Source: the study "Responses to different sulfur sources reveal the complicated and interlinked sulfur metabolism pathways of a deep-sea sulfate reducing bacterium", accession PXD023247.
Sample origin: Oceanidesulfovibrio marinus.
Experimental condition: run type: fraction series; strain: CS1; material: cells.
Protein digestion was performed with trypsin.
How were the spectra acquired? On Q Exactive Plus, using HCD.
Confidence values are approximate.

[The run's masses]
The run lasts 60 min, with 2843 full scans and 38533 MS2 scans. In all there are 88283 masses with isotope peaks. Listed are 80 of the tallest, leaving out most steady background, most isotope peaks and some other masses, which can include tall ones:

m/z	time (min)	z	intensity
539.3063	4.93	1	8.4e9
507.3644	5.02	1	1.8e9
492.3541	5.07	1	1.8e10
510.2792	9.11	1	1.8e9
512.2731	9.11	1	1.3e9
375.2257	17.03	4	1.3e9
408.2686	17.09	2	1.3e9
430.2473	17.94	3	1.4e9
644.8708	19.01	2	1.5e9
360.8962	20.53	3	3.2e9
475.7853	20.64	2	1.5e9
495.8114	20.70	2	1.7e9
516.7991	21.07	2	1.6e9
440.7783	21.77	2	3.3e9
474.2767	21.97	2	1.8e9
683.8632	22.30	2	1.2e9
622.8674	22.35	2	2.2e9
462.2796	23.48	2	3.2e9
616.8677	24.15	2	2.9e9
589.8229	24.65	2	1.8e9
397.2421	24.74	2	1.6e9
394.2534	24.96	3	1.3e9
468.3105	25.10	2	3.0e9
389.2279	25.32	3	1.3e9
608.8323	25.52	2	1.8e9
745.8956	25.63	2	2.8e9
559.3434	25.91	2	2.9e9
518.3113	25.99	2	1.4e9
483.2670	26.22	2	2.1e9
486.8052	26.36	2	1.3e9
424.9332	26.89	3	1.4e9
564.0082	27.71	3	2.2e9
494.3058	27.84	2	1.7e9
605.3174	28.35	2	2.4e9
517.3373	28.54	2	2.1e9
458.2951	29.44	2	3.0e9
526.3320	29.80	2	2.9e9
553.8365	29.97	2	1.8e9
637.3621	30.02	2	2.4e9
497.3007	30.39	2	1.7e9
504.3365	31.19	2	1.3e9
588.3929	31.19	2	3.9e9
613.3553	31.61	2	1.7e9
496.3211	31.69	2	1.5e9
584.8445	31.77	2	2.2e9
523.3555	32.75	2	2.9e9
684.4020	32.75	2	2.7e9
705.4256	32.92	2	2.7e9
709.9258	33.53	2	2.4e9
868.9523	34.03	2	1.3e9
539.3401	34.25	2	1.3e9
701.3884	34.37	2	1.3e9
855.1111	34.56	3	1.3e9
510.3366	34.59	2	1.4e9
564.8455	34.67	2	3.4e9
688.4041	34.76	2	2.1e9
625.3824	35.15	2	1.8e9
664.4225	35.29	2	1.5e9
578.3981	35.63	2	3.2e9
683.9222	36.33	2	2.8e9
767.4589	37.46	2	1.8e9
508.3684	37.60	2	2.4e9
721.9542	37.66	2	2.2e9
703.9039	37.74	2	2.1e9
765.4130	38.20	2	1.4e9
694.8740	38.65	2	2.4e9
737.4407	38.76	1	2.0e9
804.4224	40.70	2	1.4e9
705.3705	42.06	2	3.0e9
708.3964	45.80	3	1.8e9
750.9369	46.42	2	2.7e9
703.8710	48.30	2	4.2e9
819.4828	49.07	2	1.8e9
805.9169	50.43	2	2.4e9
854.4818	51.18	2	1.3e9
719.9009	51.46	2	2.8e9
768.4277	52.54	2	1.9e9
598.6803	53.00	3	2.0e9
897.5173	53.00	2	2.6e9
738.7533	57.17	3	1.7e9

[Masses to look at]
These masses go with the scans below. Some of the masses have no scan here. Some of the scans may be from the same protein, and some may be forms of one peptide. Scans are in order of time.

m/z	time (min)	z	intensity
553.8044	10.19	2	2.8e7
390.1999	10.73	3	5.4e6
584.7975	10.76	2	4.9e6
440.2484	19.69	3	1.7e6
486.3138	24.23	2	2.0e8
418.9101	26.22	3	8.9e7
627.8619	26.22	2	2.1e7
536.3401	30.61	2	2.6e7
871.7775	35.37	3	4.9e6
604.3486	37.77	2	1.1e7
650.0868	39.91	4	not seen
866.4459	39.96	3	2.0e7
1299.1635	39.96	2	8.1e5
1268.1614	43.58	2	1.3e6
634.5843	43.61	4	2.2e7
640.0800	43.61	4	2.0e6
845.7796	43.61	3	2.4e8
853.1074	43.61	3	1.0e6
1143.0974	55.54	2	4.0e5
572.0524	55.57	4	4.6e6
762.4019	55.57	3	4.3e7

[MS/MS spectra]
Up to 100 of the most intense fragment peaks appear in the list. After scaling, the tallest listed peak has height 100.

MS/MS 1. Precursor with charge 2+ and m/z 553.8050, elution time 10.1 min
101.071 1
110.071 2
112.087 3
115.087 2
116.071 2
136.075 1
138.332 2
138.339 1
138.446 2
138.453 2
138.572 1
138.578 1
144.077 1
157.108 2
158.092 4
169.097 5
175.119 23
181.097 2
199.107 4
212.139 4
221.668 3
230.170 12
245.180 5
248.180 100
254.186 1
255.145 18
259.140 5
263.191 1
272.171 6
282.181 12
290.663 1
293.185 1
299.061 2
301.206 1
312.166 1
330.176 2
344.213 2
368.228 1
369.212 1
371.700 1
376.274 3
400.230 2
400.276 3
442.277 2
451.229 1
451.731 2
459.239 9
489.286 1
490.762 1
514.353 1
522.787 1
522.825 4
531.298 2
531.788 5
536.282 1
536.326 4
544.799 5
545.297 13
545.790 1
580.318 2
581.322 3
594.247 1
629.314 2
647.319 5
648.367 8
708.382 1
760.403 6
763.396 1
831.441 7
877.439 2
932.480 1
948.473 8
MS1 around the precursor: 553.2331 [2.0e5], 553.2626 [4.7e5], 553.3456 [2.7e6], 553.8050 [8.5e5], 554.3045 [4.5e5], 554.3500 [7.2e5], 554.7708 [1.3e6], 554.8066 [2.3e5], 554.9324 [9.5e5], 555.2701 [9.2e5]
Sequence: [TMT6plex]-NDSTLATR, 0.99
Assignments:
| m/z | ion |
|---|---|
| 175.119 | y1+ |
| 648.367 | y6+ |
| 763.396 | y7+ |
| 344.213 | b1+ |
| 459.239 | b2+ |
| 647.319 | b4+ |
| 760.403 | b5+ |
| 831.441 | b6+ |
| 932.480 | b7+ |
| 157.108 | y1-H2O+ |
| 158.092 | y1-NH3+ |
| 259.140 | y2-NH3+ |
| 330.176 | y3-NH3+ |
| 442.277 | y4-H2O+ |
| 629.314 | b4-H2O+ |
| 544.799 | prec-H2O++ |
| 112.087 | R-NH3 immonium |
| 230.170 | intact tag |

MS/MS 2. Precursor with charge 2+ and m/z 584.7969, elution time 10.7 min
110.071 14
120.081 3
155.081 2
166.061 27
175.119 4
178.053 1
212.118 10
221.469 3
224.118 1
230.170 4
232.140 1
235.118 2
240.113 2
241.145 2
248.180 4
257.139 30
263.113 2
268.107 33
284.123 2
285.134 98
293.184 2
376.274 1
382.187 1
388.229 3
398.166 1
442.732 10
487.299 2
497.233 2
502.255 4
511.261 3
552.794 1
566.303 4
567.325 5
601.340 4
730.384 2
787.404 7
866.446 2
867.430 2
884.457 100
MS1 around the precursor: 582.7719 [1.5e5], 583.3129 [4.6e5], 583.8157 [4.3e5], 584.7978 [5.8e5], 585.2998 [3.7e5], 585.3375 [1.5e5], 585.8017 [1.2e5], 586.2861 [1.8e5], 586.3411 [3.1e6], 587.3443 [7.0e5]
Sequence: FHPGENVGVGR, 0.99
Assignments:
| m/z | ion |
|---|---|
| 175.119 | y1+ |
| 232.140 | y2+ |
| 388.229 | y4+ |
| 487.299 | y5+ |
| 601.340 | y6+ |
| 730.384 | y7+ |
| 787.404 | y8+ |
| 884.457 | y9+ |
| 442.732 | y9++ |
| 511.261 | y10++ |
| 285.134 | b2+ |
| 382.187 | b3+ |
| 866.446 | y9-H2O+ |
| 867.430 | y9-NH3+ |
| 502.255 | y10-H2O++ |
| 257.139 | a2+ |
| 155.081 | int(PG) |
| 235.118 | int(HP) |
| 284.123 | int(PGE) |
| 398.166 | int(PGEN) |
| 497.233 | int(PGENV) |
| 110.071 | H immonium |
| 120.081 | F immonium |

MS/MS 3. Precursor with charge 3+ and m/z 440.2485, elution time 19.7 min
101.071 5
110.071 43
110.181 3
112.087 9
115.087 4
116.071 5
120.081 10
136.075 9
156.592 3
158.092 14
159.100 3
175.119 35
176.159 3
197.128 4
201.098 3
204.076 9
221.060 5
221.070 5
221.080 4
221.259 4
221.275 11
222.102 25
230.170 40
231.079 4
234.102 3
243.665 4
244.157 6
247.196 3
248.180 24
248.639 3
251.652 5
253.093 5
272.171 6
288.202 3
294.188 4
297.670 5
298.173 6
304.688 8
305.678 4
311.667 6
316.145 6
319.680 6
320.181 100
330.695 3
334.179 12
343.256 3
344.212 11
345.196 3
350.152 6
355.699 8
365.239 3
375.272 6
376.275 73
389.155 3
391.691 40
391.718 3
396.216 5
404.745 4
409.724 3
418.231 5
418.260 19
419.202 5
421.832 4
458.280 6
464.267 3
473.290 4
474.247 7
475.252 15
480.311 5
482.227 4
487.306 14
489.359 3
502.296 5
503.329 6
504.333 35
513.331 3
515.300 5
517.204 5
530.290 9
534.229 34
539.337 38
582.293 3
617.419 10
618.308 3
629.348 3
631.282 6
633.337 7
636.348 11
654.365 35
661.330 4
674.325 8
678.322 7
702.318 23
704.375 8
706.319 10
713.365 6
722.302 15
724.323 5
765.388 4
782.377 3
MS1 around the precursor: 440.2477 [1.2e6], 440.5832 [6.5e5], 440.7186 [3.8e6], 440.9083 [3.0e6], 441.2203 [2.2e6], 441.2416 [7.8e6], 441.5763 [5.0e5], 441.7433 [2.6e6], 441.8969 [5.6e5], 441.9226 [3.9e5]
Sequence: RFDDPALQK[TMT6plex], 0.99
Assignments:
| m/z | ion |
|---|---|
| 376.275 | y1+ |
| 504.333 | y2+ |
| 617.419 | y3+ |
| 419.202 | b3+ |
| 534.229 | b4+ |
| 631.282 | b5+ |
| 316.145 | b5++ |
| 702.318 | b6+ |
| 487.306 | y2-NH3+ |
| 244.157 | y2-NH3++ |
| 201.098 | b3-H2O++ |
| 517.204 | b4-NH3+ |
| 674.325 | a6+ |
| 101.071 | Q immonium |
| 112.087 | R-NH3 immonium |
| 120.081 | F immonium |
| 230.170 | intact tag |

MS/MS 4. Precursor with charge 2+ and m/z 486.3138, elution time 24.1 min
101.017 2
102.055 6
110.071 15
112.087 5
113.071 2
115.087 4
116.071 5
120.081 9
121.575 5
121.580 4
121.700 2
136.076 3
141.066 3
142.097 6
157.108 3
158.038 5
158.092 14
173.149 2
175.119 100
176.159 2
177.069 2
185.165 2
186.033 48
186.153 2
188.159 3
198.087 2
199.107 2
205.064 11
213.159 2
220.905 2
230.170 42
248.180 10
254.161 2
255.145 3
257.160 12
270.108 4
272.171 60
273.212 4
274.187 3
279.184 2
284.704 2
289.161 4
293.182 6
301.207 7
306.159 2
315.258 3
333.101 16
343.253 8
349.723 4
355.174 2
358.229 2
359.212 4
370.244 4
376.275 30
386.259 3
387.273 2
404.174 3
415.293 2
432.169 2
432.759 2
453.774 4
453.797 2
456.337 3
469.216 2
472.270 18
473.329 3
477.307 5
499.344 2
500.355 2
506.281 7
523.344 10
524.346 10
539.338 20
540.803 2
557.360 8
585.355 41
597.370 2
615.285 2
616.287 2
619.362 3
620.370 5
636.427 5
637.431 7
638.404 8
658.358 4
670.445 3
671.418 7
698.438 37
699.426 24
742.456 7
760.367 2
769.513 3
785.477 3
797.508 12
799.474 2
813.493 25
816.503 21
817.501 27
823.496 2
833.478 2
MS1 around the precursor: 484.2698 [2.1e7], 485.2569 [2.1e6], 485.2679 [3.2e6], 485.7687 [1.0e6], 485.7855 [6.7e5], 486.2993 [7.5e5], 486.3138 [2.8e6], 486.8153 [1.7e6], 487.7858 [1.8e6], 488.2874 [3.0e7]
Sequence: [TMT6plex]-AGNILVR, 0.99
Assignments:
| m/z | ion |
|---|---|
| 175.119 | y1+ |
| 274.187 | y2+ |
| 387.273 | y3+ |
| 500.355 | y4+ |
| 671.418 | y6+ |
| 301.207 | b1+ |
| 358.229 | b2+ |
| 472.270 | b3+ |
| 585.355 | b4+ |
| 698.438 | b5+ |
| 797.508 | b6+ |
| 157.108 | y1-H2O+ |
| 158.092 | y1-NH3+ |
| 257.160 | y2-NH3+ |
| 370.244 | y3-NH3+ |
| 597.370 | y5-NH3+ |
| 273.212 | a1+ |
| 557.360 | a4+ |
| 670.445 | a5+ |
| 769.513 | a6+ |
| 477.307 | prec-H2O++ |
| 112.087 | R-NH3 immonium |
| 230.170 | intact tag |

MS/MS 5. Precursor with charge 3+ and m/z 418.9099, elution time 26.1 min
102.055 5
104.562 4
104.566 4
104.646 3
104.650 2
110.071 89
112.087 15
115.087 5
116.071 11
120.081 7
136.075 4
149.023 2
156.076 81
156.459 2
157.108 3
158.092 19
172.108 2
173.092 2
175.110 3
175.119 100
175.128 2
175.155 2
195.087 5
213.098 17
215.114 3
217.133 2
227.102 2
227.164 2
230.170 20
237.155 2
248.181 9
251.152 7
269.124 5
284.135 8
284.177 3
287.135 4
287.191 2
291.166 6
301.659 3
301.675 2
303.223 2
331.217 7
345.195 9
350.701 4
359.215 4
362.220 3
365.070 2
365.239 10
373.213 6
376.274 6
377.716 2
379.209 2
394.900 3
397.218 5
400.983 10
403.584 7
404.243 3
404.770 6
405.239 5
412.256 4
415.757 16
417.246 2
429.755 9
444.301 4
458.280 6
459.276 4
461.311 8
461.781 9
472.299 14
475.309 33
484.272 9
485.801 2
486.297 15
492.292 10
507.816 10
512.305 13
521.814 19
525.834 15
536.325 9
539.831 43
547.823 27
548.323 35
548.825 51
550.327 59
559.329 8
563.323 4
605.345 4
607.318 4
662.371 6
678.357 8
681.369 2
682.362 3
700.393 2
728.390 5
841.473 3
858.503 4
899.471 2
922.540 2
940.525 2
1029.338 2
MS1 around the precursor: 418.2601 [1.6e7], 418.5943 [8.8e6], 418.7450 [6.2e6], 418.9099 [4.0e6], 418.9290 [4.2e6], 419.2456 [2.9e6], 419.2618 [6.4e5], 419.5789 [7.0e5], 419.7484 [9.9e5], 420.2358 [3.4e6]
Sequence: [TMT6plex]-DRPFIIAGH, 0.99
Assignments:
| m/z | ion |
|---|---|
| 156.076 | y1+ |
| 213.098 | y2+ |
| 284.135 | y3+ |
| 397.218 | y4+ |
| 377.716 | y7++ |
| 345.195 | b1+ |
| 251.152 | b2++ |
| 373.213 | b4++ |
| 858.503 | b5+ |
| 429.755 | b5++ |
| 486.297 | b6++ |
| 521.814 | b7++ |
| 550.327 | b8++ |
| 195.087 | y2-H2O+ |
| 379.209 | y4-H2O+ |
| 484.272 | b2-NH3+ |
| 291.166 | b3-NH3++ |
| 728.390 | b4-NH3+ |
| 841.473 | b5-NH3+ |
| 110.071 | H immonium |
| 112.087 | R-NH3 immonium |
| 120.081 | F immonium |
| 230.170 | intact tag |

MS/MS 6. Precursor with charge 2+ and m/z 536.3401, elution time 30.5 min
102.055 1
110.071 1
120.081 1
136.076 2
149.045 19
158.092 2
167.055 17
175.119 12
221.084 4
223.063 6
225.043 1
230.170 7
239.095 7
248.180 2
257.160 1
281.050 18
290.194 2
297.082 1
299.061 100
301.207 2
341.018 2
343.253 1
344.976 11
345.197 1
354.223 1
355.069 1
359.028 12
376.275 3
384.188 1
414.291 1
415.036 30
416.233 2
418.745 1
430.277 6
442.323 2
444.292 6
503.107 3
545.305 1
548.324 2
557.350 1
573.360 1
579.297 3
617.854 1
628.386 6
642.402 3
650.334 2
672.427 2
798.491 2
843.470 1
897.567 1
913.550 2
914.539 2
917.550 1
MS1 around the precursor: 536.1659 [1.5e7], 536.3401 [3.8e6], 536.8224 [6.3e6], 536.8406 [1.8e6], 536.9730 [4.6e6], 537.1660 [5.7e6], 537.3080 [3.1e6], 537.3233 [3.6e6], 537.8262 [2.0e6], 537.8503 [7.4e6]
Sequence: [TMT6plex]-ALIDGVVR, 0.90
Assignments:
| m/z | ion |
|---|---|
| 175.119 | y1+ |
| 430.277 | y4+ |
| 545.305 | y5+ |
| 301.207 | b1+ |
| 414.291 | b2+ |
| 642.402 | b4+ |
| 798.491 | b6+ |
| 897.567 | b7+ |
| 158.092 | y1-NH3+ |
| 257.160 | y2-NH3+ |
| 230.170 | intact tag |

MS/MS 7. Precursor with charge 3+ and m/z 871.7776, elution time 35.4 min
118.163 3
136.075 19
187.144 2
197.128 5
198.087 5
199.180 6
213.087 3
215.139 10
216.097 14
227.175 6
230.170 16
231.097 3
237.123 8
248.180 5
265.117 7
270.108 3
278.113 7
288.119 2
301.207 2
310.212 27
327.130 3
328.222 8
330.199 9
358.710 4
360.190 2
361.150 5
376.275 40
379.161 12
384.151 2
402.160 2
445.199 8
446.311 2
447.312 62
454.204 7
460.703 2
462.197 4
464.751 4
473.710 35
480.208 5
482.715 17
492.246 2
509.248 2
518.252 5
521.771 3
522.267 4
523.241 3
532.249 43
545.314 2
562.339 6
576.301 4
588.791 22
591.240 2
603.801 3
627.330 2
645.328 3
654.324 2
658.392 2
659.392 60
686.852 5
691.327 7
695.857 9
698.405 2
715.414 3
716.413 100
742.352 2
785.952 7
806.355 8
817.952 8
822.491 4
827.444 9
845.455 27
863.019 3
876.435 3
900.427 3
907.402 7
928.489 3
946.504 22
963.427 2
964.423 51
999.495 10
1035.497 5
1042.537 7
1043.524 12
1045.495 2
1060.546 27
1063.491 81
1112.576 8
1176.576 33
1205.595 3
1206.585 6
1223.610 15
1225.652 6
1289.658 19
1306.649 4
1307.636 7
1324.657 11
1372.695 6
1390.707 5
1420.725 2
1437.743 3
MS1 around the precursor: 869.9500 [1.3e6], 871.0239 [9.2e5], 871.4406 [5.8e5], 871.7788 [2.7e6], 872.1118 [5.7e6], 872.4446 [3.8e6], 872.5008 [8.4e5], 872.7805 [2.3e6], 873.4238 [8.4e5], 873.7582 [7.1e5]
Sequence: [TMT6plex]-AM[Oxidation]GADDTGVIITYNTEGPDAK[TMT6plex], 0.99
Assignments:
| m/z | ion |
|---|---|
| 376.275 | y1+ |
| 447.312 | y2+ |
| 562.339 | y3+ |
| 659.392 | y4+ |
| 330.199 | y4++ |
| 716.413 | y5+ |
| 358.710 | y5++ |
| 845.455 | y6+ |
| 946.504 | y7+ |
| 1060.546 | y8+ |
| 1223.610 | y9+ |
| 1324.657 | y10+ |
| 1437.743 | y11+ |
| 301.207 | b1+ |
| 576.301 | b4+ |
| 691.327 | b5+ |
| 806.355 | b6+ |
| 907.402 | b7+ |
| 964.423 | b8+ |
| 1063.491 | b9+ |
| 1176.576 | b10+ |
| 1289.658 | b11+ |
| 1390.707 | b12+ |
| 545.314 | y3-NH3+ |
| 698.405 | y5-H2O+ |
| 827.444 | y6-H2O+ |
| 928.489 | y7-H2O+ |
| 464.751 | y7-H2O++ |
| 1042.537 | y8-H2O+ |
| 1043.524 | y8-NH3+ |
| 521.771 | y8-H2O++ |
| 522.267 | y8-NH3++ |
| 1205.595 | y9-H2O+ |
| 1206.585 | y9-NH3+ |
| 603.801 | y9-NH3++ |
| 1306.649 | y10-H2O+ |
| 1307.636 | y10-NH3+ |
| 654.324 | y10-NH3++ |
| 1420.725 | y11-NH3+ |
| 627.330 | b5-CH4SO+ |
| 742.352 | b6-CH4SO+ |
| 900.427 | b8-CH4SO+ |
| 999.495 | b9-CH4SO+ |
| 1112.576 | b10-CH4SO+ |
| 1372.695 | b12-H2O+ |
| 1035.497 | a9+ |
| 187.144 | int(IT-CO) |
| 197.128 | int(IT-H2O) |
| 198.087 | int(NT-H2O) |
| 199.180 | int(II-CO) |
| 213.087 | int(PD) |
| 215.139 | int(IT) |
| 216.097 | int(NT) |
| 227.175 | int(II) |
| 231.097 | int(TE) |
| 237.123 | int(TY-CO) |
| 265.117 | int(TY) |
| 270.108 | int(GPD) |
| 278.113 | int(YN) |
| 288.119 | int(TEG) |
| 310.212 | int(IIT-H2O) |
| 328.222 | int(IIT) |
| 361.150 | int(TYN-H2O) |
| 379.161 | int(TYN) |
| 402.160 | int(NTEG) |
| 480.208 | int(TYNT) |
| 492.246 | int(ITYN) |
| 136.075 | Y immonium |
| 230.170 | intact tag |

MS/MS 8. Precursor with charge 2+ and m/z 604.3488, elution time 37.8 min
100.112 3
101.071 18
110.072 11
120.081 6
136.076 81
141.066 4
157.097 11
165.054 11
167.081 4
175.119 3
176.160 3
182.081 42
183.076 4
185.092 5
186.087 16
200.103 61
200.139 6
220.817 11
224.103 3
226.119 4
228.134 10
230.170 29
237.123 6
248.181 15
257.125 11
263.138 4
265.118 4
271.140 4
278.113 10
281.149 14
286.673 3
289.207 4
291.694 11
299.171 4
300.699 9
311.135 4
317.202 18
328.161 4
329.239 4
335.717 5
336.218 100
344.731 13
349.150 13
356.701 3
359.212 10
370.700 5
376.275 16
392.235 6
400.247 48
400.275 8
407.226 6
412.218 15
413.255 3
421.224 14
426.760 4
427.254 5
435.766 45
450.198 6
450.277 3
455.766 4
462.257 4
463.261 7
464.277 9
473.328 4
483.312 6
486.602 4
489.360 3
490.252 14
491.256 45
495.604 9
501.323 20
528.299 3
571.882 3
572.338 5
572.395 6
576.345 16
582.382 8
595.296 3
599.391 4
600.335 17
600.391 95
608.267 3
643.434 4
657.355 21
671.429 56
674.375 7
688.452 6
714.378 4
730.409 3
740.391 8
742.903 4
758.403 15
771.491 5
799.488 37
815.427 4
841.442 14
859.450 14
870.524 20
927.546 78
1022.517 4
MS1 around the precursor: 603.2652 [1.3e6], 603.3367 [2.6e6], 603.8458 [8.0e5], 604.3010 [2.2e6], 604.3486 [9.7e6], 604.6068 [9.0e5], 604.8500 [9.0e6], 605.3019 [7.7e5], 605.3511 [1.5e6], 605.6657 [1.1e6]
Sequence: [TMT6plex]-GLTVAQAGVY, 0.99
Assignments:
| m/z | ion |
|---|---|
| 182.081 | y1+ |
| 281.149 | y2+ |
| 400.275 | b2+ |
| 501.323 | b3+ |
| 600.391 | b4+ |
| 671.429 | b5+ |
| 799.488 | b6+ |
| 870.524 | b7+ |
| 927.546 | b8+ |
| 263.138 | y2-H2O+ |
| 483.312 | b3-H2O+ |
| 582.382 | b4-H2O+ |
| 473.328 | a3+ |
| 572.395 | a4+ |
| 643.434 | a5+ |
| 771.491 | a6+ |
| 228.134 | int(AGV) |
| 257.125 | int(QAG) |
| 271.140 | int(AQA) |
| 299.171 | int(VAQ) |
| 328.161 | int(AQAG) |
| 101.071 | Q immonium |
| 136.076 | Y immonium |
| 230.170 | intact tag |

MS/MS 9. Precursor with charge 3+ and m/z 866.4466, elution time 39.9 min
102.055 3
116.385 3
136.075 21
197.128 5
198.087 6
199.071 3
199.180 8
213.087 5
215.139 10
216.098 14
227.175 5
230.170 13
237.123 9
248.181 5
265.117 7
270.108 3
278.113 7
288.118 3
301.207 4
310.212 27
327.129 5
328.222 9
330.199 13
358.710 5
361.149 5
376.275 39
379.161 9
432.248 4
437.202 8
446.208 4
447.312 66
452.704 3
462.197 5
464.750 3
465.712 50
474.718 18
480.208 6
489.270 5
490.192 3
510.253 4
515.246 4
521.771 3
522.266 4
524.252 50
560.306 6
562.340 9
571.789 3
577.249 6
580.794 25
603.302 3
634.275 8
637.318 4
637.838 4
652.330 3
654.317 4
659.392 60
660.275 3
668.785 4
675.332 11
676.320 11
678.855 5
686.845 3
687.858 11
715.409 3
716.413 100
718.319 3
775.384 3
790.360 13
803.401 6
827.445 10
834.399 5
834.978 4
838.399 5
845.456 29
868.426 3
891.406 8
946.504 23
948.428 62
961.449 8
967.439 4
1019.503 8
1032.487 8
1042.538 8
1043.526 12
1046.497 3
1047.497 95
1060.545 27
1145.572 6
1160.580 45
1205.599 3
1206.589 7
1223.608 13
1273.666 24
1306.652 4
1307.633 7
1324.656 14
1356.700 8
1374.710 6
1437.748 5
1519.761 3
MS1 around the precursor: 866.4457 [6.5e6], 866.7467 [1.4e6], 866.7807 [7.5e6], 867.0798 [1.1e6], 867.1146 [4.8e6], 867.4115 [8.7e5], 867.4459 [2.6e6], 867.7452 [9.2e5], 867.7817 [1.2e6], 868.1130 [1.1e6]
Relative to scan 7, this peptide measures about 15.99 Da lighter. The peaks in common include that scan's y5+, y5++, y6+, y7+, y8+, y9+, y10+ and y11+. Shifted by that mass: scan 7's b4+ to 560.306, b5+ to 675.332, b6+ to 790.360, b7+ to 891.406, b8+ to 948.428.
Sequence: [TMT6plex]-AMGADDTGVIITYNTEGPDAK[TMT6plex], 0.99
Assignments:
| m/z | ion |
|---|---|
| 376.275 | y1+ |
| 447.312 | y2+ |
| 562.340 | y3+ |
| 659.392 | y4+ |
| 330.199 | y4++ |
| 716.413 | y5+ |
| 358.710 | y5++ |
| 845.456 | y6+ |
| 946.504 | y7+ |
| 1060.545 | y8+ |
| 1223.608 | y9+ |
| 1324.656 | y10+ |
| 1437.748 | y11+ |
| 1019.503 | y17++ |
| 301.207 | b1+ |
| 432.248 | b2+ |
| 489.270 | b3+ |
| 560.306 | b4+ |
| 675.332 | b5+ |
| 790.360 | b6+ |
| 891.406 | b7+ |
| 948.428 | b8+ |
| 1047.497 | b9+ |
| 1160.580 | b10+ |
| 1273.666 | b11+ |
| 1374.710 | b12+ |
| 827.445 | y6-H2O+ |
| 464.750 | y7-H2O++ |
| 1042.538 | y8-H2O+ |
| 1043.526 | y8-NH3+ |
| 521.771 | y8-H2O++ |
| 522.266 | y8-NH3++ |
| 1205.599 | y9-H2O+ |
| 1206.589 | y9-NH3+ |
| 603.302 | y9-H2O++ |
| 1306.652 | y10-H2O+ |
| 1307.633 | y10-NH3+ |
| 654.317 | y10-NH3++ |
| 1356.700 | b12-H2O+ |
| 1519.761 | b13-H2O+ |
| 197.128 | int(IT-H2O) |
| 198.087 | int(NT-H2O) |
| 199.180 | int(II-CO) |
| 213.087 | int(PD) |
| 215.139 | int(IT) |
| 216.098 | int(NT) |
| 227.175 | int(II) |
| 237.123 | int(TY-CO) |
| 265.117 | int(TY) |
| 270.108 | int(GPD) |
| 278.113 | int(YN) |
| 288.118 | int(TEG) |
| 310.212 | int(IIT-H2O) |
| 328.222 | int(IIT) |
| 361.149 | int(TYN-H2O) |
| 379.161 | int(TYN) |
| 480.208 | int(TYNT) |
| 102.055 | E immonium |
| 136.075 | Y immonium |
| 230.170 | intact tag |
Probably co-isolated: [TMT6plex]-VC[Carbamidomethyl]YGEEGNESVIADAVVNC[Carbamidomethyl]AGR [z=3] - y5+ 577.249, b3+ 652.330, y6+ 676.320, y7+ 775.384, b5+ 838.399, y9+ 961.449, b6+ 967.439, y10+ 1032.487, y11+ 1145.572

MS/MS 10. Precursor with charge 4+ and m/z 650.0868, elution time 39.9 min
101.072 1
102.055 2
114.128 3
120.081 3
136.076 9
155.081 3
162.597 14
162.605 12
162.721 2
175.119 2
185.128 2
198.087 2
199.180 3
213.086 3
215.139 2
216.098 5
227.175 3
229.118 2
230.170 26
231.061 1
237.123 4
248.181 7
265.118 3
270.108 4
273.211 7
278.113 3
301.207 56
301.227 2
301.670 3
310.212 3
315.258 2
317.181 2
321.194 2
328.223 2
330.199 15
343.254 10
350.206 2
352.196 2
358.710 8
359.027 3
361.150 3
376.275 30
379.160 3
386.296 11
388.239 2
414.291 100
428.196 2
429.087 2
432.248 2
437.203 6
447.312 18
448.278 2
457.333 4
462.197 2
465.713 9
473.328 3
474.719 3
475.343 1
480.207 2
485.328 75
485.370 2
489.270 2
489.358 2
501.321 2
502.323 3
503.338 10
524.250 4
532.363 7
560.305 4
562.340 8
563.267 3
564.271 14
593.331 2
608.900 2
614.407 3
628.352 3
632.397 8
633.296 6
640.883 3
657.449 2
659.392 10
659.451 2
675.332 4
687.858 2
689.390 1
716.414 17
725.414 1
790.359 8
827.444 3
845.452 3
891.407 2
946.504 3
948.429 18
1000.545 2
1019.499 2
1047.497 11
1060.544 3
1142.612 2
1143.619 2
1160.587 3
Same neutral mass as scan 9, at another charge and at about the same time. The peaks in common include scan 9's y3+, y4+, y4++, y5+, y5++, y6+, y7+ and y8+.
Sequence: [TMT6plex]-AMGADDTGVIITYNTEGPDAK[TMT6plex], 0.99
Assignments:
| m/z | ion |
|---|---|
| 376.275 | y1+ |
| 447.312 | y2+ |
| 562.340 | y3+ |
| 659.392 | y4+ |
| 330.199 | y4++ |
| 716.414 | y5+ |
| 358.710 | y5++ |
| 845.452 | y6+ |
| 946.504 | y7+ |
| 1060.544 | y8+ |
| 301.207 | b1+ |
| 432.248 | b2+ |
| 489.270 | b3+ |
| 560.305 | b4+ |
| 675.332 | b5+ |
| 790.359 | b6+ |
| 891.407 | b7+ |
| 948.429 | b8+ |
| 1047.497 | b9+ |
| 1160.587 | b10+ |
| 321.194 | y4-H2O++ |
| 827.444 | y6-H2O+ |
| 273.211 | a1+ |
| 1019.499 | a9+ |
| 270.108 | int(GPD) |
| 310.212 | int(IIT-H2O) |
| 328.223 | int(IIT) |
| 361.150 | int(TYN-H2O) |
| 379.160 | int(TYN) |
| 480.207 | int(TYNT) |
| 102.055 | E immonium |
| 136.076 | Y immonium |
| 230.170 | intact tag |

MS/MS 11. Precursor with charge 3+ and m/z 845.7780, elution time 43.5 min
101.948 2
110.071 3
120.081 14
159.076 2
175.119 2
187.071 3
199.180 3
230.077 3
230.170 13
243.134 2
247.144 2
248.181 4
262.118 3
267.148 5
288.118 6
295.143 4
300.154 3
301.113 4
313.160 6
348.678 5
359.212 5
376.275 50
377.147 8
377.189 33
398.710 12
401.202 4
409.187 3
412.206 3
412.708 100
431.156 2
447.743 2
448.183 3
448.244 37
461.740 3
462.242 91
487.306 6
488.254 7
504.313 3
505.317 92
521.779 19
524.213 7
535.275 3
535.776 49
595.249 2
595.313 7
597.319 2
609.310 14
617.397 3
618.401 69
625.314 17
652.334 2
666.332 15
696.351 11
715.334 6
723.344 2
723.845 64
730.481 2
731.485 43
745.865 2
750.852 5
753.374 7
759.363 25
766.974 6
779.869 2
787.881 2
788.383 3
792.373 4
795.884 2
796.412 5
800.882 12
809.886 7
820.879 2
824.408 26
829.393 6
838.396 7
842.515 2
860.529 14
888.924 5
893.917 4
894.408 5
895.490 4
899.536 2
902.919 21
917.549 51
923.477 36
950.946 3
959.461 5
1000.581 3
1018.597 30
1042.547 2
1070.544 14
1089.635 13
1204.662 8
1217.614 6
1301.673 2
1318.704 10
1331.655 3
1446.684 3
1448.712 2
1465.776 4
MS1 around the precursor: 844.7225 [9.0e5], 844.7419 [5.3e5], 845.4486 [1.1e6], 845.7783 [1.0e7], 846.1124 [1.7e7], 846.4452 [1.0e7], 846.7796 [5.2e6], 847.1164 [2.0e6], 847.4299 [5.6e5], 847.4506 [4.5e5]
Sequence: [TMT6plex]-EEHAGAVFFNDATGELIEK[TMT6plex], 0.99
Assignments:
| m/z | ion |
|---|---|
| 376.275 | y1+ |
| 505.317 | y2+ |
| 618.401 | y3+ |
| 731.485 | y4+ |
| 860.529 | y5+ |
| 917.549 | y6+ |
| 1018.597 | y7+ |
| 1089.635 | y8+ |
| 1204.662 | y9+ |
| 1318.704 | y10+ |
| 1465.776 | y11+ |
| 359.212 | b1+ |
| 488.254 | b2+ |
| 625.314 | b3+ |
| 313.160 | b3++ |
| 696.351 | b4+ |
| 348.678 | b4++ |
| 753.374 | b5+ |
| 377.189 | b5++ |
| 824.408 | b6+ |
| 412.708 | b6++ |
| 923.477 | b7+ |
| 462.242 | b7++ |
| 1070.544 | b8+ |
| 535.776 | b8++ |
| 1217.614 | b9+ |
| 609.310 | b9++ |
| 1331.655 | b10+ |
| 666.332 | b10++ |
| 1446.684 | b11+ |
| 723.845 | b11++ |
| 759.363 | b12++ |
| 809.886 | b13++ |
| 838.396 | b14++ |
| 902.919 | b15++ |
| 959.461 | b16++ |
| 487.306 | y2-H2O+ |
| 842.515 | y5-H2O+ |
| 899.536 | y6-H2O+ |
| 1000.581 | y7-H2O+ |
| 1301.673 | y10-NH3+ |
| 715.334 | b11-NH3++ |
| 750.852 | b12-NH3++ |
| 800.882 | b13-H2O++ |
| 829.393 | b14-H2O++ |
| 893.917 | b15-H2O++ |
| 894.408 | b15-NH3++ |
| 950.946 | b16-NH3++ |
| 597.319 | a3+ |
| 796.412 | a6+ |
| 1042.547 | a8+ |
| 159.076 | int(TG) |
| 187.071 | int(DA) |
| 230.077 | int(ND) |
| 243.134 | int(EL) |
| 247.144 | int(VF) |
| 262.118 | int(FN) |
| 267.148 | int(FF-CO) |
| 288.118 | int(DAT) |
| 295.143 | int(FF) |
| 300.154 | int(GEL) |
| 301.113 | int(NDA) |
| 377.147 | int(FND) |
| 401.202 | int(TGEL) |
| 409.187 | int(FFN) |
| 448.183 | int(FNDA) |
| 524.213 | int(FFND) |
| 110.071 | H immonium |
| 120.081 | F immonium |
| 230.170 | intact tag |

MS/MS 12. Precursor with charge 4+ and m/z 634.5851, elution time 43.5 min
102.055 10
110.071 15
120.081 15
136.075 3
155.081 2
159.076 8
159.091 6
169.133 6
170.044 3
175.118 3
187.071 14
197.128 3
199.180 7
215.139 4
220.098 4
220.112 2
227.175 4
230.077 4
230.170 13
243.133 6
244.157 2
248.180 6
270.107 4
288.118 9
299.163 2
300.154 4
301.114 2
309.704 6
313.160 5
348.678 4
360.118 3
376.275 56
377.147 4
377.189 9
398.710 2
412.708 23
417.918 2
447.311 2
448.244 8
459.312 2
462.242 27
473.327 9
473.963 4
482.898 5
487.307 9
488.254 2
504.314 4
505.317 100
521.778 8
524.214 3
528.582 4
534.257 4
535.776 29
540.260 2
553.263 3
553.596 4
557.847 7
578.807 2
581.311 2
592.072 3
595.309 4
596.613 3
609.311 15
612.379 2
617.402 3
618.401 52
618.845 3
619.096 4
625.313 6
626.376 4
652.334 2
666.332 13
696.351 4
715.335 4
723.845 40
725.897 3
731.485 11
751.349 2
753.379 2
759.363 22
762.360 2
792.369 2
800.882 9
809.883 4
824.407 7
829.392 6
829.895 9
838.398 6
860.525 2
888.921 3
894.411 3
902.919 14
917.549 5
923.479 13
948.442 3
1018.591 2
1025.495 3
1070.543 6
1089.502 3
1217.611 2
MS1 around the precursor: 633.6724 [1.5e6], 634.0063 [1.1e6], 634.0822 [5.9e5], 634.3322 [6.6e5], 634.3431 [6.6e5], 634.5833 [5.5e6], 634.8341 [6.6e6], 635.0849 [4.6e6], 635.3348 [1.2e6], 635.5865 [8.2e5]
The same neutral mass as scan 11, in a different charge state and at about the same time. Recurring here: scan 11's b15++, y1+, y2+, y3+, y4+, y5+, y6+ and y7+.
Sequence: [TMT6plex]-EEHAGAVFFNDATGELIEK[TMT6plex], 0.99
Assignments:
| m/z | ion |
|---|---|
| 376.275 | y1+ |
| 505.317 | y2+ |
| 618.401 | y3+ |
| 309.704 | y3++ |
| 731.485 | y4+ |
| 860.525 | y5+ |
| 917.549 | y6+ |
| 1018.591 | y7+ |
| 488.254 | b2+ |
| 625.313 | b3+ |
| 313.160 | b3++ |
| 696.351 | b4+ |
| 348.678 | b4++ |
| 753.379 | b5+ |
| 377.189 | b5++ |
| 824.407 | b6+ |
| 412.708 | b6++ |
| 923.479 | b7+ |
| 462.242 | b7++ |
| 1070.543 | b8+ |
| 535.776 | b8++ |
| 1217.611 | b9+ |
| 609.311 | b9++ |
| 666.332 | b10++ |
| 723.845 | b11++ |
| 759.363 | b12++ |
| 809.883 | b13++ |
| 838.398 | b14++ |
| 902.919 | b15++ |
| 487.307 | y2-H2O+ |
| 244.157 | y2-H2O++ |
| 715.335 | b11-NH3++ |
| 800.882 | b13-H2O++ |
| 829.392 | b14-H2O++ |
| 894.411 | b15-NH3++ |
| 159.076 | int(TG) |
| 187.071 | int(DA) |
| 199.180 | int(LI-CO) |
| 215.139 | int(EL-CO) |
| 227.175 | int(LI) |
| 230.077 | int(ND) |
| 243.133 | int(EL) |
| 270.107 | int(DAT-H2O) |
| 288.118 | int(DAT) |
| 300.154 | int(GEL) |
| 301.114 | int(NDA) |
| 377.147 | int(FND) |
| 524.214 | int(FFND) |
| 102.055 | E immonium |
| 110.071 | H immonium |
| 120.081 | F immonium |
| 230.170 | intact tag |
| 829.895 | b14-H2O++ iso1 |

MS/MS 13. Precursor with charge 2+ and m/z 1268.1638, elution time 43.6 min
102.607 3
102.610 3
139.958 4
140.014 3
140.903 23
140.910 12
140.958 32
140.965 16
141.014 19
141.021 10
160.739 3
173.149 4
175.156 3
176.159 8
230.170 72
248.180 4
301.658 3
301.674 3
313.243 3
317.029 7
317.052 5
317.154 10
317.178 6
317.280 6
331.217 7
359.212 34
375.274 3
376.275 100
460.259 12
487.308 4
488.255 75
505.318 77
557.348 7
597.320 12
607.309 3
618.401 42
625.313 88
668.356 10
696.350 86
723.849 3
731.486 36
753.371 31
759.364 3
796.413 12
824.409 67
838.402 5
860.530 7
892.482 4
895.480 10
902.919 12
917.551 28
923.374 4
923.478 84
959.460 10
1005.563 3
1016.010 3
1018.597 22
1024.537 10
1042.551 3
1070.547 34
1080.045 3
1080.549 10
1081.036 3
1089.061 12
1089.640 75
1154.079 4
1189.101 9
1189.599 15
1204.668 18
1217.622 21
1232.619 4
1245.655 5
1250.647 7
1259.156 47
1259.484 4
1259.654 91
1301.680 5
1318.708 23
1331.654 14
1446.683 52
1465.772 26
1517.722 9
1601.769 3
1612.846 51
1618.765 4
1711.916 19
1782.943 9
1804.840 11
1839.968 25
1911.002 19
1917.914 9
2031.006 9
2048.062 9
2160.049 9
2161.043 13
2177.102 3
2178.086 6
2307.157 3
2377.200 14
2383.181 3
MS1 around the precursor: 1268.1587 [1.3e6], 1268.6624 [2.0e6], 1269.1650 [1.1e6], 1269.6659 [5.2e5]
Same neutral mass as scan 11, at another charge and at about the same time. Shared peaks include that scan's y4+, y5+, y6+, y7+, y8+, y9+, y10+ and y11+.
Sequence: [TMT6plex]-EEHAGAVFFNDATGELIEK[TMT6plex], 0.99
Assignments:
| m/z | ion |
|---|---|
| 376.275 | y1+ |
| 505.318 | y2+ |
| 618.401 | y3+ |
| 731.486 | y4+ |
| 860.530 | y5+ |
| 917.551 | y6+ |
| 1018.597 | y7+ |
| 1089.640 | y8+ |
| 1204.668 | y9+ |
| 1318.708 | y10+ |
| 1465.772 | y11+ |
| 1612.846 | y12+ |
| 1711.916 | y13+ |
| 1782.943 | y14+ |
| 1839.968 | y15+ |
| 1911.002 | y16+ |
| 2048.062 | y17+ |
| 1024.537 | y17++ |
| 2177.102 | y18+ |
| 1089.061 | y18++ |
| 359.212 | b1+ |
| 488.255 | b2+ |
| 625.313 | b3+ |
| 696.350 | b4+ |
| 753.371 | b5+ |
| 824.409 | b6+ |
| 923.478 | b7+ |
| 1070.547 | b8+ |
| 1217.622 | b9+ |
| 1331.654 | b10+ |
| 1446.683 | b11+ |
| 723.849 | b11++ |
| 1517.722 | b12+ |
| 759.364 | b12++ |
| 1618.765 | b13+ |
| 838.402 | b14++ |
| 1804.840 | b15+ |
| 902.919 | b15++ |
| 1917.914 | b16+ |
| 959.460 | b16++ |
| 2031.006 | b17+ |
| 1016.010 | b17++ |
| 2160.049 | b18+ |
| 487.308 | y2-H2O+ |
| 1301.680 | y10-NH3+ |
| 1080.045 | y18-H2O++ |
| 1080.549 | y18-NH3++ |
| 607.309 | b3-H2O+ |
| 331.217 | a1+ |
| 460.259 | a2+ |
| 597.320 | a3+ |
| 668.356 | a4+ |
| 796.413 | a6+ |
| 895.480 | a7+ |
| 1042.551 | a8+ |
| 1259.156 | prec-H2O++ |
| 1259.654 | prec-NH3++ |
| 230.170 | intact tag |
| 2161.043 | b18+ iso1 |

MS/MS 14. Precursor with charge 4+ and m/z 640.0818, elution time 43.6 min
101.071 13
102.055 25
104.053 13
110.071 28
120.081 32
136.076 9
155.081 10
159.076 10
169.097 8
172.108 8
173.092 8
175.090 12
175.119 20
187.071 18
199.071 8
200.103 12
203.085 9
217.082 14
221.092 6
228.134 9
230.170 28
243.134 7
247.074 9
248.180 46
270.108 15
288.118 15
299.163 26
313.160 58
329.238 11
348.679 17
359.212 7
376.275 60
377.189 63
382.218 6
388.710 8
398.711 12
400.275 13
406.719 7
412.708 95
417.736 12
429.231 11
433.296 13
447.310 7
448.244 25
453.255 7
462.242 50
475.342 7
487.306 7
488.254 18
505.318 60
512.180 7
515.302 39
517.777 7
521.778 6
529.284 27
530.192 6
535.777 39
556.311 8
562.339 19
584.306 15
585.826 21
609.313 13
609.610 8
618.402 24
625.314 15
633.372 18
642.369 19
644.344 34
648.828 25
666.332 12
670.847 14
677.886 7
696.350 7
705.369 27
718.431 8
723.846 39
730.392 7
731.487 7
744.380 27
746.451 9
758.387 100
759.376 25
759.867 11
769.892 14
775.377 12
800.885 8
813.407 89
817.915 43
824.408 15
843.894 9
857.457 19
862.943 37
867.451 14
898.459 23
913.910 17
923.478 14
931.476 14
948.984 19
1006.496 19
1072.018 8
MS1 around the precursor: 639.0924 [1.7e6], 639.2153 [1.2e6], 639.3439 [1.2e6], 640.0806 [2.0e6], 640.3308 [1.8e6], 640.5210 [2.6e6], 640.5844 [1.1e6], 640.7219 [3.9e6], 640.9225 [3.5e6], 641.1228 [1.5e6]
Compared with scan 13, the neutral mass is about 21.99 Da heavier. Recurring here: scan 13's b4+, b6+, b7+, b11++, y1+, y2+, y3+ and y4+. Shifted by that mass, divided by the ion's charge: scan 13's b15++ to 913.910.
Sequence: [TMT6plex]-EEHAGAVFFNDATGELIEK[TMT6plex] and a sodium ion in place of a proton (+21.982 Da), position not fixed by the fragments, 0.90
Assignments:
| m/z | ion |
|---|---|
| 376.275 | y1+ |
| 505.318 | y2+ |
| 618.402 | y3+ |
| 731.487 | y4+ |
| 556.311 | y8++ |
| 670.847 | y10++ |
| 744.380 | y11++ |
| 817.915 | y12++ |
| 867.451 | y13++ |
| 931.476 | y15++ |
| 359.212 | b1+ |
| 488.254 | b2+ |
| 625.314 | b3+ |
| 313.160 | b3++ |
| 696.350 | b4+ |
| 348.679 | b4++ |
| 377.189 | b5++ |
| 824.408 | b6+ |
| 412.708 | b6++ |
| 923.478 | b7+ |
| 462.242 | b7++ |
| 535.777 | b8++ |
| 609.313 | b9++ |
| 666.332 | b10++ |
| 723.846 | b11++ |
| 913.910 | b15++ |
| 487.306 | y2-H2O+ |
| 800.885 | b13-H2O++ |
| 155.081 | int(AT-H2O) |
| 159.076 | int(TG) |
| 173.092 | int(AT) |
| 187.071 | int(DA) |
| 200.103 | int(AGA) |
| 228.134 | int(GAV) |
| 243.134 | int(IE) |
| 270.108 | int(DAT-H2O) |
| 288.118 | int(DAT) |
| 102.055 | E immonium |
| 110.071 | H immonium |
| 120.081 | F immonium |
| 230.170 | intact tag |

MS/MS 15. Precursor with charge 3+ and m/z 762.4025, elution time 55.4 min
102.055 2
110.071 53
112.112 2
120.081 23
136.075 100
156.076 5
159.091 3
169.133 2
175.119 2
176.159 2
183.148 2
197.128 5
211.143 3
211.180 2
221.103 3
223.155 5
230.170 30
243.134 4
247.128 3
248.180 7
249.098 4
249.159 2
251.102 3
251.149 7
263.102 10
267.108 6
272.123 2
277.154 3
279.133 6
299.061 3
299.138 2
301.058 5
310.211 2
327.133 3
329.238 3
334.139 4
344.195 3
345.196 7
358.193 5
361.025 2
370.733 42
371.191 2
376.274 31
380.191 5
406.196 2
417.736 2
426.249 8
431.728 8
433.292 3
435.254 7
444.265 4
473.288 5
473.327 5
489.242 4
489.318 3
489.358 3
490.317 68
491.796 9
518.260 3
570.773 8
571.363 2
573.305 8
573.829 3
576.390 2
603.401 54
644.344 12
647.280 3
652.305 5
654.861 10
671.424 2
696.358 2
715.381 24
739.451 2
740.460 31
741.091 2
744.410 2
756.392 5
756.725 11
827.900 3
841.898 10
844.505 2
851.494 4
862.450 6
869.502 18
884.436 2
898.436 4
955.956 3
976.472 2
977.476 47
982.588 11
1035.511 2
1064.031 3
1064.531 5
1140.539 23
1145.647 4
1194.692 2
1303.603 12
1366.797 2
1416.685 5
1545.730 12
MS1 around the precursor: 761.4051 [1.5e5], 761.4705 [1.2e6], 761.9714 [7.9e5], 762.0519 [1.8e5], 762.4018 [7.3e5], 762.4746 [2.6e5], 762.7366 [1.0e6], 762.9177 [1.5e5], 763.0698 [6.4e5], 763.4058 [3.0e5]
Sequence: [TMT6plex]-DVEAAFDYYLEHLNK[TMT6plex], 0.99
Assignments:
| m/z | ion |
|---|---|
| 376.274 | y1+ |
| 490.317 | y2+ |
| 603.401 | y3+ |
| 740.460 | y4+ |
| 370.733 | y4++ |
| 869.502 | y5+ |
| 435.254 | y5++ |
| 982.588 | y6+ |
| 491.796 | y6++ |
| 1145.647 | y7+ |
| 654.861 | y8++ |
| 345.196 | b1+ |
| 444.265 | b2+ |
| 573.305 | b3+ |
| 644.344 | b4+ |
| 715.381 | b5+ |
| 862.450 | b6+ |
| 977.476 | b7+ |
| 1140.539 | b8+ |
| 1303.603 | b9+ |
| 1416.685 | b10+ |
| 1545.730 | b11+ |
| 841.898 | b12++ |
| 898.436 | b13++ |
| 473.288 | y2-NH3+ |
| 851.494 | y5-H2O+ |
| 426.249 | b2-H2O+ |
| 756.392 | prec-H2O+++ |
| 756.725 | prec-NH3+++ |
| 223.155 | int(HL-CO) |
| 243.134 | int(LE) |
| 249.098 | int(EH-H2O) |
| 249.159 | int(YL-CO) |
| 251.149 | int(HL) |
| 263.102 | int(FD) |
| 267.108 | int(EH) |
| 272.123 | int(EAA) |
| 277.154 | int(YL) |
| 299.138 | int(YY-CO) |
| 327.133 | int(YY) |
| 334.139 | int(AFD) |
| 371.191 | int(VEAA) |
| 380.191 | int(LEH) |
| 406.196 | int(YLE) |
| 102.055 | E immonium |
| 110.071 | H immonium |
| 120.081 | F immonium |
| 136.075 | Y immonium |
| 230.170 | intact tag |

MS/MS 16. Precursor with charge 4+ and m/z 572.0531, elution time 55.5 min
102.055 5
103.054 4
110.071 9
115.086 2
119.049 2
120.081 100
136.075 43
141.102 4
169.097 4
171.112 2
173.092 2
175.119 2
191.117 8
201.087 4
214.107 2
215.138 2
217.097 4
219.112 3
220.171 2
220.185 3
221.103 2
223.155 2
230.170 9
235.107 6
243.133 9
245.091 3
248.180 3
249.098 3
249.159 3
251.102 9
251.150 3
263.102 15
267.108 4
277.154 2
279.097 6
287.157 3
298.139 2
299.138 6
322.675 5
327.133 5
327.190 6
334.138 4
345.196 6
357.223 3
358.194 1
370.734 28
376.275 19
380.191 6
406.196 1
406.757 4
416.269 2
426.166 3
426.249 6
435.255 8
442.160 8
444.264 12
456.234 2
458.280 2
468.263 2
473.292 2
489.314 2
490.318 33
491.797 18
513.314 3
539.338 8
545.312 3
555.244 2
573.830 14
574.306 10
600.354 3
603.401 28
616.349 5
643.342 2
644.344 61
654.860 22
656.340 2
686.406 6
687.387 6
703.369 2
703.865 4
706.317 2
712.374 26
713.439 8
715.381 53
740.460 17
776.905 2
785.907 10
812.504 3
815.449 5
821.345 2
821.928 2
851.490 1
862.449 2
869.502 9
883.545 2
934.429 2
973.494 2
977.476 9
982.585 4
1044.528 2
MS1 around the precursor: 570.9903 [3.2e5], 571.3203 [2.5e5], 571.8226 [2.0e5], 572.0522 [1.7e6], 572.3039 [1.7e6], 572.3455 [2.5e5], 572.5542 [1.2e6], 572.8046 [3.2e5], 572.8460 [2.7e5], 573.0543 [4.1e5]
Same neutral mass as scan 15, in a different charge state and at about the same time. Recurring here: that scan's y3+, y4+, y4++, y5+, y5++, y6+, y6++ and y8++.
Sequence: [TMT6plex]-DVEAAFDYYLEHLNK[TMT6plex], 0.99
Assignments:
| m/z | ion |
|---|---|
| 376.275 | y1+ |
| 490.318 | y2+ |
| 603.401 | y3+ |
| 740.460 | y4+ |
| 370.734 | y4++ |
| 869.502 | y5+ |
| 435.255 | y5++ |
| 982.585 | y6+ |
| 491.797 | y6++ |
| 654.860 | y8++ |
| 712.374 | y9++ |
| 785.907 | y10++ |
| 345.196 | b1+ |
| 444.264 | b2+ |
| 644.344 | b4+ |
| 715.381 | b5+ |
| 862.449 | b6+ |
| 977.476 | b7+ |
| 473.292 | y2-NH3+ |
| 851.490 | y5-H2O+ |
| 703.369 | y9-H2O++ |
| 703.865 | y9-NH3++ |
| 776.905 | y10-H2O++ |
| 416.269 | a2+ |
| 545.312 | a3+ |
| 616.349 | a4+ |
| 687.387 | a5+ |
| 173.092 | int(EA-CO) |
| 191.117 | int(AF-CO) |
| 201.087 | int(EA) |
| 215.138 | int(LE-CO) |
| 219.112 | int(AF) |
| 223.155 | int(HL-CO) |
| 235.107 | int(FD-CO) |
| 243.133 | int(LE) |
| 249.098 | int(EH-H2O) |
| 249.159 | int(YL-CO) |
| 251.102 | int(DY-CO) |
| 251.150 | int(HL) |
| 263.102 | int(FD) |
| 267.108 | int(EH) |
| 277.154 | int(YL) |
| 279.097 | int(DY) |
| 299.138 | int(YY-CO) |
| 327.133 | int(YY) |
| 334.138 | int(AFD) |
| 380.191 | int(LEH) |
| 406.196 | int(YLE) |
| 426.166 | int(FDY) |
| 442.160 | int(DYY) |
| 555.244 | int(DYYL) |
| 102.055 | E immonium |
| 110.071 | H immonium |
| 120.081 | F immonium |
| 136.075 | Y immonium |
| 230.170 | intact tag |

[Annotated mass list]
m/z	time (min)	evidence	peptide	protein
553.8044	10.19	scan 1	[TMT6plex]-NDSTLATR	DUF3089 domain-containing protein (A0ABX6NFK3)
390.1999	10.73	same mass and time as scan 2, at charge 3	FHPGENVGVGR	rpmA
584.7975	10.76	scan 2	FHPGENVGVGR	rpmA
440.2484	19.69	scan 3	RFDDPALQK[TMT6plex]	DUF3089 domain-containing protein (A0ABX6NFK3)
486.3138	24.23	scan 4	[TMT6plex]-AGNILVR	rpmA
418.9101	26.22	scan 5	[TMT6plex]-DRPFIIAGH	DUF3089 domain-containing protein (A0ABX6NFK3)
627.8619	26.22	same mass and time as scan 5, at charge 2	[TMT6plex]-DRPFIIAGH	DUF3089 domain-containing protein (A0ABX6NFK3)
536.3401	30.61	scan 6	[TMT6plex]-ALIDGVVR	rpmA
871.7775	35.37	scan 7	[TMT6plex]-AM[Oxidation]GADDTGVIITYNTEGPDAK[TMT6plex]	DUF3089 domain-containing protein (A0ABX6NFK3)
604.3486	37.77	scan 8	[TMT6plex]-GLTVAQAGVY	DUF3089 domain-containing protein (A0ABX6NFK3)
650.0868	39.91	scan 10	[TMT6plex]-AMGADDTGVIITYNTEGPDAK[TMT6plex]	DUF3089 domain-containing protein (A0ABX6NFK3)
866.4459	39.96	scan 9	[TMT6plex]-AMGADDTGVIITYNTEGPDAK[TMT6plex]	DUF3089 domain-containing protein (A0ABX6NFK3)
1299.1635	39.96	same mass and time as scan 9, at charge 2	[TMT6plex]-AMGADDTGVIITYNTEGPDAK[TMT6plex]	DUF3089 domain-containing protein (A0ABX6NFK3)
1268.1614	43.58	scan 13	[TMT6plex]-EEHAGAVFFNDATGELIEK[TMT6plex]	DUF3089 domain-containing protein (A0ABX6NFK3)
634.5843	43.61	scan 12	[TMT6plex]-EEHAGAVFFNDATGELIEK[TMT6plex]	DUF3089 domain-containing protein (A0ABX6NFK3)
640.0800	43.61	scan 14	[TMT6plex]-EEHAGAVFFNDATGELIEK[TMT6plex] with a sodium ion in place of a proton (+21.982 Da) (unlocalised)	DUF3089 domain-containing protein (A0ABX6NFK3)
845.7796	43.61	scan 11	[TMT6plex]-EEHAGAVFFNDATGELIEK[TMT6plex]	DUF3089 domain-containing protein (A0ABX6NFK3)
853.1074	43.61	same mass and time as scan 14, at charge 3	[TMT6plex]-EEHAGAVFFNDATGELIEK[TMT6plex] and a sodium ion in place of a proton (+21.982 Da), position not fixed by the fragments	DUF3089 domain-containing protein (A0ABX6NFK3)
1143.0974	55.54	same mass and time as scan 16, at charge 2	[TMT6plex]-DVEAAFDYYLEHLNK[TMT6plex]	DUF3089 domain-containing protein (A0ABX6NFK3)
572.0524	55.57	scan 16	[TMT6plex]-DVEAAFDYYLEHLNK[TMT6plex]	DUF3089 domain-containing protein (A0ABX6NFK3)
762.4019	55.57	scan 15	[TMT6plex]-DVEAAFDYYLEHLNK[TMT6plex]	DUF3089 domain-containing protein (A0ABX6NFK3)

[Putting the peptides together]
- Scans 1, 3, 5, 7, 8, 9, 10, 11, 12, 13, 14, 15 and 16: 7 peptides of DUF3089 domain-containing protein (E8L03_10745, A0ABX6NFK3). These scans cover residues 56-65, 107-130, 144-152, 178-198 and 217-243 of its 315 residues.
- Scans 2, 4 and 6: 3 peptides of Large ribosomal subunit protein bL27 (rpmA, A0A6P1ZJZ6). These scans cover residues 33-39, 45-55 and 61-68 of its 88 residues.